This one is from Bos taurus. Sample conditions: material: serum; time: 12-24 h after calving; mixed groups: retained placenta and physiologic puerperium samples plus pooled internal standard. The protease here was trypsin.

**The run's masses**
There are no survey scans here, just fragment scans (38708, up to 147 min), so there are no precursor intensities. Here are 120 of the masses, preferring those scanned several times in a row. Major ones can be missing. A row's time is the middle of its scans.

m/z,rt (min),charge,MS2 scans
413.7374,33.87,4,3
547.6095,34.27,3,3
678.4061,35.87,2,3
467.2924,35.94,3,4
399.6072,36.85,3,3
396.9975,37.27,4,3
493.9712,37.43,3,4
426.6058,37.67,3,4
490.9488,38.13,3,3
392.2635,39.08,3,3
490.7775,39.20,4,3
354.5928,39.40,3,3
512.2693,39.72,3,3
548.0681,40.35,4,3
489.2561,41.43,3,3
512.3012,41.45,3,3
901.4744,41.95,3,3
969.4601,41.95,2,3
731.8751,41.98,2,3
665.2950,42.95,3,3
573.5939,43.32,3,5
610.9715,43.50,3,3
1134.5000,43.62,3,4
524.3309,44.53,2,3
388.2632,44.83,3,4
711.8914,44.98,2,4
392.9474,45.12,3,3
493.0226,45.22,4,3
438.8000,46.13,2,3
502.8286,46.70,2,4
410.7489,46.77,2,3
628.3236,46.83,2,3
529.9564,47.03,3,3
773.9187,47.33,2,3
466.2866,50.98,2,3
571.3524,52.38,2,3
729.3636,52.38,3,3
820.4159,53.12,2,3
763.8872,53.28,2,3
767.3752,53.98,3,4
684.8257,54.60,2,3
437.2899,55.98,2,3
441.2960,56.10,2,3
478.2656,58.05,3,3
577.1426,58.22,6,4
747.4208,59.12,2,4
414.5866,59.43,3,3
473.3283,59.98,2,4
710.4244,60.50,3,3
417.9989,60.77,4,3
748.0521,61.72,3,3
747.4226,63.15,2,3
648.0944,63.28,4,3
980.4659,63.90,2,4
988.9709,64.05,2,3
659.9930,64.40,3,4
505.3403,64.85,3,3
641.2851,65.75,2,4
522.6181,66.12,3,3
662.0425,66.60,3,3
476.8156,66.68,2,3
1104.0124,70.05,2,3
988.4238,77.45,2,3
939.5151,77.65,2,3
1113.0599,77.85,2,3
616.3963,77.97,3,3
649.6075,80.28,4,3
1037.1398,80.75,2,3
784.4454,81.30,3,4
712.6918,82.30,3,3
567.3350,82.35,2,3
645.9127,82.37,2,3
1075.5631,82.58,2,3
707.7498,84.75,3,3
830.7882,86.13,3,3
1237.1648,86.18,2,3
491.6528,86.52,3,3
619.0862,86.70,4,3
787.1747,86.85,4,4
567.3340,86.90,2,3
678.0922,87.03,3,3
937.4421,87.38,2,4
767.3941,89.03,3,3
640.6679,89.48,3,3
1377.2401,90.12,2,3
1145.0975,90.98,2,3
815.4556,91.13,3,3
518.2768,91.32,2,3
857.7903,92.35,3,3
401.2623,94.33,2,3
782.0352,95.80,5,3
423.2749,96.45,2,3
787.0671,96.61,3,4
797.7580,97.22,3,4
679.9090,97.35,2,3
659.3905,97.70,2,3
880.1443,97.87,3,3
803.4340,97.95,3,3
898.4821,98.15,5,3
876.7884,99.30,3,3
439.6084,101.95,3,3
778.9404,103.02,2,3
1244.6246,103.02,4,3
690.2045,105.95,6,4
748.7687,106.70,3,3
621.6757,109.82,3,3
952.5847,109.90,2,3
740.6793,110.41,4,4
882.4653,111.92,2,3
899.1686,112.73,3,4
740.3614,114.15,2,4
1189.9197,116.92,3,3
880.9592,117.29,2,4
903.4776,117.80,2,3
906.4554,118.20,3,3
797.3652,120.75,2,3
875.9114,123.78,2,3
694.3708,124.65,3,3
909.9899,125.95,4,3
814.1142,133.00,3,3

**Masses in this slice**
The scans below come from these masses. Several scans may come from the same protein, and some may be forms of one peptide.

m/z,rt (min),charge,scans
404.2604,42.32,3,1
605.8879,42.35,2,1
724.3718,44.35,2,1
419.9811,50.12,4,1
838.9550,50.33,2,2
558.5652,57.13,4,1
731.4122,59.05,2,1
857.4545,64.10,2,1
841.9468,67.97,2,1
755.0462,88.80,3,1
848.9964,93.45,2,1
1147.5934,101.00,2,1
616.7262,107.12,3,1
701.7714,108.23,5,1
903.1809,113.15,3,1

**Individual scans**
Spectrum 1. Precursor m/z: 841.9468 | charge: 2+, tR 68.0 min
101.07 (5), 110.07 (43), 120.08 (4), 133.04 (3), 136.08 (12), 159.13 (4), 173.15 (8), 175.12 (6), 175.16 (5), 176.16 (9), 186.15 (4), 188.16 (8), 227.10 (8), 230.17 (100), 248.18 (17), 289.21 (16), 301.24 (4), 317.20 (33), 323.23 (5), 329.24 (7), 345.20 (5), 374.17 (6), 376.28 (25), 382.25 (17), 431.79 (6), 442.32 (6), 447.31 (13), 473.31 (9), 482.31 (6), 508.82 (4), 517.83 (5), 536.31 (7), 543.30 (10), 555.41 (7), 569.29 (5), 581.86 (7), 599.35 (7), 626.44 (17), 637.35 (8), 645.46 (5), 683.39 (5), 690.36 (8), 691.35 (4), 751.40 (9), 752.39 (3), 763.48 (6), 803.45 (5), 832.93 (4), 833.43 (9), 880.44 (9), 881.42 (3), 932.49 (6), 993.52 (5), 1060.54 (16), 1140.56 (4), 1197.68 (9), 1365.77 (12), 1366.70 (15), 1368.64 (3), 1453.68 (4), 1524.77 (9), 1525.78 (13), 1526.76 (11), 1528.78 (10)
What each peak is: 376.28 y1 +K(+229.16), 536.31 y2 +C(+57.02), 637.35 y3 +T, 751.40 y4 +N, 880.44 y5 +E, 993.52 y6 +L, 1366.70 y9 +PEF, 317.20 b1 +(+229.16)-S, 543.30 b3 +PE, 690.36 b4 +F, 803.45 b5 +L, 932.49 b6 +E, 289.21 a1, 832.93 precursor-H2O^2, 833.43 precursor-NH3^2, 374.17 int PEF, 120.08 imm. F, 133.04 imm. C(cam), 230.17 intact tag
Possible identities:
- (+229.16)-SPEFLENTC(+57.02)K(+229.16), probability 99%

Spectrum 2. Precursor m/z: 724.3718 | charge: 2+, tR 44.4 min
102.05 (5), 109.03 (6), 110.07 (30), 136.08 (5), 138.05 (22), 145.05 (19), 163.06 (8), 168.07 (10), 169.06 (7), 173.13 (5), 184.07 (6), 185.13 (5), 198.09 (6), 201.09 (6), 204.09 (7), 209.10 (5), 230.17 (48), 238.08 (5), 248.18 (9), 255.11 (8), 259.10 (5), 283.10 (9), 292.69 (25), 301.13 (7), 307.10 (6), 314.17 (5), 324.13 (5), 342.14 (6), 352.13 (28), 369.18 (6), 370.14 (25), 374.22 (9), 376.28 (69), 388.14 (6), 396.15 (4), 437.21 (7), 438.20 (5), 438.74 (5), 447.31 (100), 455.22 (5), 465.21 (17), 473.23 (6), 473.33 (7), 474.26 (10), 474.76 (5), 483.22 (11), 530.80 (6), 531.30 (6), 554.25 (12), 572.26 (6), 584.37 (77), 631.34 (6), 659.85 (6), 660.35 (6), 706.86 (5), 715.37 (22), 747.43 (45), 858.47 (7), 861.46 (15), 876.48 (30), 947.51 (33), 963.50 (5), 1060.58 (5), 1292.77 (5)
What each peak is: 376.28 y1 +K(+229.16), 447.31 y2 +A, 584.37 y3 +H, 747.43 y4 +Y, 876.48 y5 +E, 947.51 y6 +A, 474.26 y6^2, 530.80 y7^2 +L, 631.34 y10^2 +GGS, 659.85 y11^2 +G, 388.14 b5, 572.26 b7 +LA, 858.47 y5-H2O, 169.06 b2-H2O, 283.10 b4-H2O, 370.14 b5-H2O, 483.22 b6-H2O, 554.25 b7-H2O, 102.05 a1, 715.37 precursor-H2O^2, 185.13 int LA, 201.09 int AE, 209.10 int HA, 259.10 int GGGS, 301.13 int YH, 314.17 int LAE, 110.07 imm. H, 136.08 imm. Y, 230.17 intact tag, 531.30 y7^2+i, 660.35 y11^2+i
Possible identities:
- EGGGSLAEYHAK(+229.16), probability 99%

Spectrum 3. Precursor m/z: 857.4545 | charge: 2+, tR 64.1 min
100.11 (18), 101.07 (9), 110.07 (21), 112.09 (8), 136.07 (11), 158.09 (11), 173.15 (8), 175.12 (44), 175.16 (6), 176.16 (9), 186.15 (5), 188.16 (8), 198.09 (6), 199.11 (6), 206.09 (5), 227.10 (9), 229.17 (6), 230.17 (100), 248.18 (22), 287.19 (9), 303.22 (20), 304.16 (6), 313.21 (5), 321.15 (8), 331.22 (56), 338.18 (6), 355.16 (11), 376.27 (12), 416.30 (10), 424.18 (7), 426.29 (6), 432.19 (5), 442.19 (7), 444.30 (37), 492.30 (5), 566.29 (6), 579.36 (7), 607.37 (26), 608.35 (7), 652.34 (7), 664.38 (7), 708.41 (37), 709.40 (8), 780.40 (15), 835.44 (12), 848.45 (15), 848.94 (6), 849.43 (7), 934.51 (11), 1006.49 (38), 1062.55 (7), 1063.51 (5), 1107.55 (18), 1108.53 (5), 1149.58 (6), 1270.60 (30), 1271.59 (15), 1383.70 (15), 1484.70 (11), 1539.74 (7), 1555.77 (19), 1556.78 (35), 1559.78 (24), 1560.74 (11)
What each peak is: 175.12 y1 +R, 338.18 y2 +Y, 652.34 y5 +SVQ, 780.40 y6 +Q, 1006.49 y8 +PE, 1107.55 y9 +T, 1270.60 y10 +Y, 1383.70 y11 +I, 331.22 b1 +(+229.16)-T, 444.30 b2 +I, 607.37 b3 +Y, 708.41 b4 +T, 934.51 b6 +PE, 158.09 y1-NH3, 321.15 y2-NH3, 426.29 b2-H2O, 303.22 a1, 416.30 a2, 579.36 a3, 848.45 precursor-H2O^2, 848.94 precursor-NH3^2, 199.11 int TP, 227.10 int PE, 355.16 int PEQ, 442.19 int PEQS, 101.07 imm. Q, 112.09 imm. R-NH3, 136.07 imm. Y, 230.17 intact tag
Possible identities:
- (+229.16)-TIYTPEQSVQYR, probability 99%

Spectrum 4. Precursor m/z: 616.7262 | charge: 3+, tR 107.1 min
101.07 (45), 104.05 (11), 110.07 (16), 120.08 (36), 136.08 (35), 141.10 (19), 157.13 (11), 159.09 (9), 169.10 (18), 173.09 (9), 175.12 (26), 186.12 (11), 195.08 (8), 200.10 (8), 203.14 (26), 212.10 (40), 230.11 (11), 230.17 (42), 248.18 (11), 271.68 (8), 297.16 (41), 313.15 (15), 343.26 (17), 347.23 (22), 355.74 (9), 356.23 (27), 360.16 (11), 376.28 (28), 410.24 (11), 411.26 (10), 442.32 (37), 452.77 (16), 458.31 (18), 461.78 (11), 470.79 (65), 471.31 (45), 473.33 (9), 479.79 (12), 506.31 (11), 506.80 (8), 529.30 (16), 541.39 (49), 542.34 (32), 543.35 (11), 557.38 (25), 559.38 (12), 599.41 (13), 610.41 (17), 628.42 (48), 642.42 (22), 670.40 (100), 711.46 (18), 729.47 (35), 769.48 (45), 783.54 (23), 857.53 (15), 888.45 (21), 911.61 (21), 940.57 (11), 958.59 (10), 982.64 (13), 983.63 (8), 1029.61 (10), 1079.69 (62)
What each peak is: 175.12 y1 +R, 458.31 y4 +AVL, 557.38 y5 +V, 783.54 y7 +LL, 911.61 y8 +Q, 982.64 y9 +A, 1079.69 y10 +P, 343.26 b1 +(+229.16)-L, 471.31 b3 +GA, 542.34 b4 +A, 670.40 b5 +Q, 769.48 b6 +V, 642.42 a5, 200.10 int GAA, 297.16 int PAQ, 410.24 int PAQL, 101.07 imm. Q, 230.17 intact tag
Possible identities:
- (+229.16)-LGAAQVPAQLLVAVLR, probability 99%
Probably mixed in: (+229.16)-LVVSTQTALA, 2+, precursor 616.38. Ions: 203.14 y2, 442.32 b2, 541.39 b3, 628.42 b4, 729.47 b5, 857.53 b6, 1029.61 b8

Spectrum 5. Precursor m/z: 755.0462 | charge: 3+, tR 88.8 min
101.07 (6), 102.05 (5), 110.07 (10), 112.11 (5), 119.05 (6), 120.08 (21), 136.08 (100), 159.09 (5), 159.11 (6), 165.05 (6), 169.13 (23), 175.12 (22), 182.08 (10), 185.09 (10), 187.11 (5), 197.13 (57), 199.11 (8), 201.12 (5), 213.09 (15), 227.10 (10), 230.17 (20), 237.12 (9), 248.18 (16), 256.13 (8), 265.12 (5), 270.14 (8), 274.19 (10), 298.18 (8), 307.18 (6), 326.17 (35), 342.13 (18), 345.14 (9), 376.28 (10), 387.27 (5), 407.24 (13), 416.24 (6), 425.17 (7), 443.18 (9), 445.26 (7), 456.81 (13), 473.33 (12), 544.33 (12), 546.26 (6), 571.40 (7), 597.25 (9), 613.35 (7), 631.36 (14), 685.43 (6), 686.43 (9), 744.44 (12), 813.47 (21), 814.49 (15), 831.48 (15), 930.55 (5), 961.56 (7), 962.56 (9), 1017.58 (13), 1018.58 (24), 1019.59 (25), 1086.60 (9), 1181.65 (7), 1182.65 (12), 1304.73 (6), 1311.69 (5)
What each peak is: 182.08 y1 +Y, 345.14 y2 +Y, 445.26 b2 +(+229.16)-SQ, 544.33 b3 +V, 631.36 b4 +S, 744.44 b5 +L, 831.48 b6 +S, 930.55 b7 +V, 1017.58 b8 +S, 1304.73 b11 +SVT, 613.35 b4-H2O, 813.47 b6-H2O, 1086.60 b9-H2O, 298.18 int VTP, 342.13 int PED, 443.18 int TPED, 101.07 imm. Q, 102.05 imm. E, 136.08 imm. Y, 230.17 intact tag
Possible identities:
- (+229.16)-SQVSLSVSSVTPEDTATYY, probability 99%

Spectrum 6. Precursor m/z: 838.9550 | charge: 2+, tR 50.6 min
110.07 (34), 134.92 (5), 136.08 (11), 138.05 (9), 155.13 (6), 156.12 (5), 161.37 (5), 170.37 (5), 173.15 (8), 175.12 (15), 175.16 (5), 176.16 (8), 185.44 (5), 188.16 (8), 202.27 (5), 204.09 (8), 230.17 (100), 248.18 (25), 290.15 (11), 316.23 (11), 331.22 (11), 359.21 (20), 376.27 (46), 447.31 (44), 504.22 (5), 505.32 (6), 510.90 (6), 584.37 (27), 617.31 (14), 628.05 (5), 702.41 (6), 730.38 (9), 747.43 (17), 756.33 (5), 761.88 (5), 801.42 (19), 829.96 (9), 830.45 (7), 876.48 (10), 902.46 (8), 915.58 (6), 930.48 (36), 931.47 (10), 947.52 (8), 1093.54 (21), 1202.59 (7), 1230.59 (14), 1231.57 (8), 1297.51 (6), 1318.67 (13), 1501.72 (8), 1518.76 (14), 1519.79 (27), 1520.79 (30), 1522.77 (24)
Relative to scan 2, the neutral mass is about 229.17 Da heavier. Shared peaks include scan 2's y1, y2, y3, y4, y5 and y6. Moved by the same mass: that scan's b5 to 617.31, b7 to 801.42.
What each peak is: 376.27 y1 +K(+229.16), 447.31 y2 +A, 584.37 y3 +H, 747.43 y4 +Y, 876.48 y5 +E, 947.52 y6 +A, 1318.67 y11, 359.21 b1 +(+229.16)-E, 617.31 b5, 730.38 b6 +L, 801.42 b7 +A, 930.48 b8 +E, 1093.54 b9 +Y, 1230.59 b10 +H, 331.22 a1, 1202.59 a10, 829.96 precursor-H2O^2, 830.45 precursor-NH3^2, 110.07 imm. H, 136.08 imm. Y, 230.17 intact tag
Possible identities:
- (+229.16)-EGGGSLAEYHAK(+229.16), probability 99%

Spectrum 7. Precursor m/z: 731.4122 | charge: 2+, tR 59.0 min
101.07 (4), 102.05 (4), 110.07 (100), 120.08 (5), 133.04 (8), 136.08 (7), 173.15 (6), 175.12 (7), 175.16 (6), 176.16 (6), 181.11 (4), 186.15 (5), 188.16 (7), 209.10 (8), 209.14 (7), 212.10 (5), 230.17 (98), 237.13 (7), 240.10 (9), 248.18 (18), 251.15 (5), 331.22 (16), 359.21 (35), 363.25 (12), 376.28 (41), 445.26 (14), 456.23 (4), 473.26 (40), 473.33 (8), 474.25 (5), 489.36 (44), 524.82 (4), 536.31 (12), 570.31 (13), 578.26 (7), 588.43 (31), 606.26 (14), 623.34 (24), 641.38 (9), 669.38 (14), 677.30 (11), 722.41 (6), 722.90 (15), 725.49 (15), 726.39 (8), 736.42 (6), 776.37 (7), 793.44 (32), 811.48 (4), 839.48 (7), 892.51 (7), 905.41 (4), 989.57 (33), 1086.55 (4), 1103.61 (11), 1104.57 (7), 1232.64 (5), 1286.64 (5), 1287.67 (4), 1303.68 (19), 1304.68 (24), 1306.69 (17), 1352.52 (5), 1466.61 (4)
What each peak is: 376.28 y1 +K(+229.16), 536.31 y2 +C(+57.02), 623.34 y3 +S, 736.42 y4 +L, 793.44 y5 +G, 892.51 y6 +V, 989.57 y7 +P, 1103.61 y8 +N, 359.21 b1 +(+229.16)-E, 473.26 b2 +N, 570.31 b3 +P, 669.38 b4 +V, 726.39 b5 +G, 839.48 b6 +L, 1086.55 b8 +SC(+57.02), 456.23 b2-NH3, 331.22 a1, 445.26 a2, 641.38 a4, 811.48 a6, 722.41 precursor-H2O^2, 722.90 precursor-NH3^2, 102.05 imm. E, 133.04 imm. C(cam), 230.17 intact tag
Possible identities:
- (+229.16)-ENPVGLSC(+57.02)K(+229.16), probability 99%

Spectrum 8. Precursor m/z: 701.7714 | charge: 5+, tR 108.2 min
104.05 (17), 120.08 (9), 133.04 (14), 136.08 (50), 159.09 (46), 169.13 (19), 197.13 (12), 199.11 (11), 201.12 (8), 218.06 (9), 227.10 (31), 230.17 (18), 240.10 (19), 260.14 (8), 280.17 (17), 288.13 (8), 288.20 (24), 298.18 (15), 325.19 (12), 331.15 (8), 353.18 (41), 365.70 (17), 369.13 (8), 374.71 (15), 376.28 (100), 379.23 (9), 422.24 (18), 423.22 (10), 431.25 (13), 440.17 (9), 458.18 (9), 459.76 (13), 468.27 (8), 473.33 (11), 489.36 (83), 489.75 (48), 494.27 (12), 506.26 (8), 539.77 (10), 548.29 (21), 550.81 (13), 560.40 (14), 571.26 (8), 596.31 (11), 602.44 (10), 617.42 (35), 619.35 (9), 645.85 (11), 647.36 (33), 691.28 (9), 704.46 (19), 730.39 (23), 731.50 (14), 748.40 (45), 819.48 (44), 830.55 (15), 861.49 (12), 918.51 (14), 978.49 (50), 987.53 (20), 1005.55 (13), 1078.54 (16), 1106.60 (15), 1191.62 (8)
What each peak is: no assignments
Possible identities: none found

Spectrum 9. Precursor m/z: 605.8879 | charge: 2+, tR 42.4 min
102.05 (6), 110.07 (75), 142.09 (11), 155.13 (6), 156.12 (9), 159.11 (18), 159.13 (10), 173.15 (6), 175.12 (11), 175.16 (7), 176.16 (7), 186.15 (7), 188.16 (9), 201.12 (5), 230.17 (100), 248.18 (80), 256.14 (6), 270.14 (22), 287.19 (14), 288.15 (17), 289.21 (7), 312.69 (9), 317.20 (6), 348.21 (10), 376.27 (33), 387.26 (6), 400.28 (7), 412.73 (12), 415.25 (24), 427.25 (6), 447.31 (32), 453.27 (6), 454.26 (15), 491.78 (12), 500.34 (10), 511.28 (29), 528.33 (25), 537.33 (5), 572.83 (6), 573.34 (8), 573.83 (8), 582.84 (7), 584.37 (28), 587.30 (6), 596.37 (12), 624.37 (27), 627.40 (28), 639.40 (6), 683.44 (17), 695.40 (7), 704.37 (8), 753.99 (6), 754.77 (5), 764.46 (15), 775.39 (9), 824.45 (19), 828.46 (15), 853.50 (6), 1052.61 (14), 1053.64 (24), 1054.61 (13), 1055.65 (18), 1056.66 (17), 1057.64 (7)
What each peak is: 376.27 y1 +K(+229.16), 447.31 y2 +A, 584.37 y3 +H, 683.44 y4 +V, 287.19 b1 +(+229.16)-G, 415.25 b2 +Q, 528.33 b3 +I, 627.40 b4 +V, 764.46 b5 +H, 387.26 a2, 500.34 a3, 110.07 imm. H, 230.17 intact tag
Possible identities:
- (+229.16)-GQIVHAK(+229.16), probability 99%

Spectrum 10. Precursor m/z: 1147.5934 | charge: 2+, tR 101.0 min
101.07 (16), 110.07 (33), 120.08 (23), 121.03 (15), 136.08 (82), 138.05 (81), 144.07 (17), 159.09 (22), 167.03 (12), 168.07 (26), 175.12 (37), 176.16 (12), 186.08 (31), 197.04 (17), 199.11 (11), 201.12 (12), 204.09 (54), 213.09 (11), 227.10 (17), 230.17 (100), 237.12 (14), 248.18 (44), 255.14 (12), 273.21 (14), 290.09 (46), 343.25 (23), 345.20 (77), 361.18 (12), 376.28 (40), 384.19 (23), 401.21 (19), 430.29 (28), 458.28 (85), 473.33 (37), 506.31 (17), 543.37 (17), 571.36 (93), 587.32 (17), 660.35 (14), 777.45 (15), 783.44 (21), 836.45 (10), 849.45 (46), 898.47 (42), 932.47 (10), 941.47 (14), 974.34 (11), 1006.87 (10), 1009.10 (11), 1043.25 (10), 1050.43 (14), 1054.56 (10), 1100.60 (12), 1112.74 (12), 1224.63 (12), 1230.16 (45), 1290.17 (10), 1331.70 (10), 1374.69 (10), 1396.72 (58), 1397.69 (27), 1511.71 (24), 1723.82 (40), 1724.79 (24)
What each peak is: 175.12 y1 +R, 401.21 y3 +PE, 849.45 y7, 1396.72 y12, 1723.82 y15 +PDN(+0.98), 345.20 b1 +(+229.16)-D, 458.28 b2 +L, 571.36 b3 +L, 783.44 b5 +PD, 898.47 b6 +N(+0.98), 1054.56 b8 +GV, 384.19 y3-NH3, 430.29 a2, 543.37 a3, 120.08 imm. F, 136.08 imm. Y, 230.17 intact tag
Possible identities:
- (+229.16)-DLLPDN(+0.98)GVYIDSFTLPER, probability 99%

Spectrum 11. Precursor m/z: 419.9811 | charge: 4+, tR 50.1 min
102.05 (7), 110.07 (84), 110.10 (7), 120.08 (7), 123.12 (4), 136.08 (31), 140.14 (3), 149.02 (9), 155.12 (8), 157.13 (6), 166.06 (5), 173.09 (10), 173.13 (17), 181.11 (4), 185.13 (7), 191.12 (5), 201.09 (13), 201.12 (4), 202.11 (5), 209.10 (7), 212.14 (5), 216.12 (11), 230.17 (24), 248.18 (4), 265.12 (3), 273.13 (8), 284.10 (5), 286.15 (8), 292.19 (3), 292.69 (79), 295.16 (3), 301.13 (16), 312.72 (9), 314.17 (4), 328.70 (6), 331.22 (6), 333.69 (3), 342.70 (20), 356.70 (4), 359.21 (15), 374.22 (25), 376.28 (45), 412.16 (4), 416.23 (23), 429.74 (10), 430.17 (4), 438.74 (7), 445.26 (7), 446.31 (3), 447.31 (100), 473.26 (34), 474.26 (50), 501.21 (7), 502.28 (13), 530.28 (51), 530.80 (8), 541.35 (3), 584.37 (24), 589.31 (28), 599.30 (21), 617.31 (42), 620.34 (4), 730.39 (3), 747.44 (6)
Same neutral mass as scan 6, at another charge and at about the same time. Recurring here: scan 6's b1, b5, b6, y1, y2, y3 and y4.
What each peak is: 376.28 y1 +K(+229.16), 447.31 y2 +A, 584.37 y3 +H, 292.69 y3^2, 747.44 y4 +Y, 374.22 y4^2, 438.74 y5^2 +E, 474.26 y6^2 +A, 530.80 y7^2 +L, 359.21 b1 +(+229.16)-E, 416.23 b2 +G, 473.26 b3 +G, 530.28 b4 +G, 617.31 b5 +S, 730.39 b6 +L, 429.74 y5-H2O^2, 599.30 b5-H2O, 331.22 a1, 445.26 a3, 502.28 a4, 589.31 a5, 157.13 int LA-CO, 173.09 int AE-CO, 173.13 int SL-CO, 181.11 int HA-CO, 185.13 int LA, 201.09 int AE, 201.12 int SL, 209.10 int HA, 273.13 int YH-CO, 301.13 int YH, 314.17 int LAE, 412.16 int EYH-H2O, 430.17 int EYH, 501.21 int AEYH, 102.05 imm. E, 110.07 imm. H, 136.08 imm. Y, 230.17 intact tag
Possible identities:
- (+229.16)-EGGGSLAEYHAK(+229.16), probability 99%

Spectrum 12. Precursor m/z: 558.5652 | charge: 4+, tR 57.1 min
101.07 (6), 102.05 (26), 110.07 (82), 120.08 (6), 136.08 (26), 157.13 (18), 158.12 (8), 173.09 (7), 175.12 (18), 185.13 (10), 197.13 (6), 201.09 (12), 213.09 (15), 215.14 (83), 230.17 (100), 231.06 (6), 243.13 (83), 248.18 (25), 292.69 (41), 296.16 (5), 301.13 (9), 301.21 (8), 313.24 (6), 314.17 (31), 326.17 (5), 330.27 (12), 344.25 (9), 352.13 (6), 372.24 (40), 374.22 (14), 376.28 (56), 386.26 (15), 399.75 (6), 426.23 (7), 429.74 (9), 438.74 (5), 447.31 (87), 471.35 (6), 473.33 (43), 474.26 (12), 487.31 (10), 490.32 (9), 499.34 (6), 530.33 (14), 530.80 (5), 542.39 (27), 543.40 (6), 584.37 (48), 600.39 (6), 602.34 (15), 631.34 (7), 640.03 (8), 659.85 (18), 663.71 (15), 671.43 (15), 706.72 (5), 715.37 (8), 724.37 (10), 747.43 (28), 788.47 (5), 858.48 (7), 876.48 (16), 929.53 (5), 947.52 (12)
Compared with scan 6, the neutral mass is about 554.34 Da heavier. Recurring here: that scan's y1, y2, y3, y4, y5 and y6.
What each peak is: 376.28 y1 +K(+229.16), 447.31 y2 +A, 584.37 y3 +H, 292.69 y3^2, 747.43 y4 +Y, 374.22 y4^2, 876.48 y5 +E, 438.74 y5^2, 947.52 y6 +A, 474.26 y6^2, 530.80 y7^2 +L, 631.34 y10^2 +GGS, 659.85 y11^2 +G, 724.37 y12^2 +E, 602.34 y13^3 +K(+229.16), 640.03 y14^3 +L, 663.71 y15^3 +A, 706.72 y16^3 +E, 243.13 b2 +LE, 314.17 b3 +A, 429.74 y5-H2O^2, 715.37 y12-H2O^2, 296.16 b3-H2O, 215.14 a2, 157.13 int AL-CO, 173.09 int EA-CO, 185.13 int AL, 201.09 int EA, 301.13 int YH, 471.35 int LK(+229.16), 487.31 int K(+229.16)E, 542.39 int ALK(+229.16), 600.39 int LK(+229.16)E, 671.43 int EALK(+229.16), 102.05 imm. E, 110.07 imm. H, 136.08 imm. Y, 230.17 intact tag
Possible identities:
- LEALK(+229.16)EGGGSLAEYHAK(+229.16), probability 99%

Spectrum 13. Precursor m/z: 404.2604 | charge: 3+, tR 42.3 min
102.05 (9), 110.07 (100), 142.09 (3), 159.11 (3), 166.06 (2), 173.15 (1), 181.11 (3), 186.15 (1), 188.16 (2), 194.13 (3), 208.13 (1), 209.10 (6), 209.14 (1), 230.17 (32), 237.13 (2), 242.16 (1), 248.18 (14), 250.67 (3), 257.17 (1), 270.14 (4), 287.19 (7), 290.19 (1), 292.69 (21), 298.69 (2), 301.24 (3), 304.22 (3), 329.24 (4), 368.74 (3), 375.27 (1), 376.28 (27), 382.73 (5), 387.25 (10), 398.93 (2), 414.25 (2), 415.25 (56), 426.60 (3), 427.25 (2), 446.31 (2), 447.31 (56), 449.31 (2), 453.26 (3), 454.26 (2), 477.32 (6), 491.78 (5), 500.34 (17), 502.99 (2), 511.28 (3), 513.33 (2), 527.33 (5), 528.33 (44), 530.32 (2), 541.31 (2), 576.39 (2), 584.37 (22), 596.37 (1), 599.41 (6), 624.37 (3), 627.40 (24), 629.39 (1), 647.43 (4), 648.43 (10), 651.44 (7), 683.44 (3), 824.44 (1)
Same neutral mass as scan 9, at another charge and at about the same time. Recurring here: scan 9's b1, b2, b3, b4, y1, y2, y3 and y4.
What each peak is: 376.28 y1 +K(+229.16), 447.31 y2 +A, 584.37 y3 +H, 292.69 y3^2, 683.44 y4 +V, 287.19 b1 +(+229.16)-G, 415.25 b2 +Q, 528.33 b3 +I, 627.40 b4 +V, 382.73 b5^2 +H, 387.25 a2, 500.34 a3, 599.41 a4, 181.11 int HA-CO, 209.10 int HA, 209.14 int VH-CO, 237.13 int VH, 110.07 imm. H, 230.17 intact tag
Possible identities:
- (+229.16)-GQIVHAK(+229.16), probability 99%

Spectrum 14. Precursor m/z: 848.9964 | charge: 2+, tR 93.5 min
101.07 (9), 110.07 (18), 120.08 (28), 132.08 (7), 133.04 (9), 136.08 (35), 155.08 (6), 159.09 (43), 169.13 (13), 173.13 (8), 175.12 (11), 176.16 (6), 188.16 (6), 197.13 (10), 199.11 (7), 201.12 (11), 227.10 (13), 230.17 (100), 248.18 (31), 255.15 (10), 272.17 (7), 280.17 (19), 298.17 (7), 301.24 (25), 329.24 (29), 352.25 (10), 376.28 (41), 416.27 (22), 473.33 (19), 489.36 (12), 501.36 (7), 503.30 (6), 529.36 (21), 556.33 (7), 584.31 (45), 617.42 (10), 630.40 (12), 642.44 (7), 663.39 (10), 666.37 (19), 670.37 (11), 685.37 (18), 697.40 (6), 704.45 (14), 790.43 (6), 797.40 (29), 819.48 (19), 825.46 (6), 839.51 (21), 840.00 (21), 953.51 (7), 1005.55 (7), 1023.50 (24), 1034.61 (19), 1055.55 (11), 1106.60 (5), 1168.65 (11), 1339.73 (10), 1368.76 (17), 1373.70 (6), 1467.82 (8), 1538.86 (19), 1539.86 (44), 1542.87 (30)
What each peak is: 376.28 y1 +K(+229.16), 663.39 y4 +EAS, 1055.55 y8, 1168.65 y9 +L, 1368.76 y11 +SI, 329.24 b1 +(+229.16)-V, 416.27 b2 +S, 529.36 b3 +I, 642.44 b4 +L, 1034.61 b8, 301.24 a1, 501.36 a3, 840.00 precursor-H2O^2, 230.17 intact tag
Possible identities:
- (+229.16)-VSILAAIDEASK(+229.16) + a sodium ion in place of a proton (+21.982 Da) (site open), probability 90%

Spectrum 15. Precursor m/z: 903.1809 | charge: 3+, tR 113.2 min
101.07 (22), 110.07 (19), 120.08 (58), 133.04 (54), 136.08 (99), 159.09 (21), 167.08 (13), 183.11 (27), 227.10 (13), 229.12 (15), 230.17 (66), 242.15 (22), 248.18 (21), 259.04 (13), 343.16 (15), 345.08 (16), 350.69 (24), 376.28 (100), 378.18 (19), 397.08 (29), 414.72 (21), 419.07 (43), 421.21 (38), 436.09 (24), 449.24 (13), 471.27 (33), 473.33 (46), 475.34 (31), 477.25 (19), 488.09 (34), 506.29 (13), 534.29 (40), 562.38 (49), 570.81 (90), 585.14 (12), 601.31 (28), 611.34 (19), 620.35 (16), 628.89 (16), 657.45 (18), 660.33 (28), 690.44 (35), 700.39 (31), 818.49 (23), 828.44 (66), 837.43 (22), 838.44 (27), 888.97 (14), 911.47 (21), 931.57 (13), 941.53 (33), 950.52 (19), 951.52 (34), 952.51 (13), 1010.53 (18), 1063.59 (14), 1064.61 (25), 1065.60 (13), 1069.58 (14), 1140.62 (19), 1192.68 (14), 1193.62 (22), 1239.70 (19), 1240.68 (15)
What each peak is: 376.28 y1 +K(+229.16), 475.34 y2 +V, 562.38 y3 +S, 690.44 y4 +Q, 818.49 y5 +Q, 931.57 y6 +L, 1192.68 y8 +NF, 601.31 b3 +(+229.16)-NEQ, 700.39 b4 +V, 828.44 b5 +Q, 941.53 b6 +I, 1069.58 b7 +Q, 1140.62 b8 +A, 1239.70 b9 +V, 101.07 imm. Q, 120.08 imm. F, 136.08 imm. Y, 230.17 intact tag
Possible identities:
- (+229.16)-NEQVQIQAVLYNFLQQSVK(+229.16), probability 99%

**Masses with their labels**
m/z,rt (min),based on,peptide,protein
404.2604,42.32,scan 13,(+229.16)-GQIVHAK(+229.16),Complement C3 (E1B805)
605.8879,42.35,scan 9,(+229.16)-GQIVHAK(+229.16),Complement C3 (E1B805)
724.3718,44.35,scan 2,EGGGSLAEYHAK(+229.16),APOA1
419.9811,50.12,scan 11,(+229.16)-EGGGSLAEYHAK(+229.16),APOA1
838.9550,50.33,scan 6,(+229.16)-EGGGSLAEYHAK(+229.16),APOA1
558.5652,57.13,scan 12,LEALK(+229.16)EGGGSLAEYHAK(+229.16),APOA1
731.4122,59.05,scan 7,(+229.16)-ENPVGLSC(+57.02)K(+229.16),Complement C3 (E1B805)
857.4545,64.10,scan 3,(+229.16)-TIYTPEQSVQYR,Complement C3 (E1B805)
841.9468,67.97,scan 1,(+229.16)-SPEFLENTC(+57.02)K(+229.16),Complement C3 (E1B805)
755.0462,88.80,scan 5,(+229.16)-SQVSLSVSSVTPEDTATYY,Ig-like domain-containing protein (G3N188)
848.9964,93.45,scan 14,(+229.16)-VSILAAIDEASK(+229.16) + a sodium ion in place of a proton (+21.982 Da) (site open),APOA1
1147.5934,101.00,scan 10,(+229.16)-DLLPDN(+0.98)GVYIDSFTLPER,Complement C3 (E1B805)
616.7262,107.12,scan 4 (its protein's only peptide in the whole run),(+229.16)-LGAAQVPAQLLVAVLR,CD14 (rests on one peptide)
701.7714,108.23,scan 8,unknown,-
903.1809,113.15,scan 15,(+229.16)-NEQVQIQAVLYNFLQQSVK(+229.16),Complement C3 (E1B805)

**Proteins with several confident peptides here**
- Scans 1, 3, 7, 9, 10, 13 and 15: 6 peptides of Complement C3 (LOC528040, E1B805). These scans cover residues 144-155, 186-203, 496-502, 703-711, 845-863 and 1353-1362 of its 1662 residues.
- Scans 2, 6, 11, 12 and 14: 3 peptides of Apolipoprotein A-I (APOA1, P15497). These scans cover residues 201-217 and 249-260 of its 265 residues.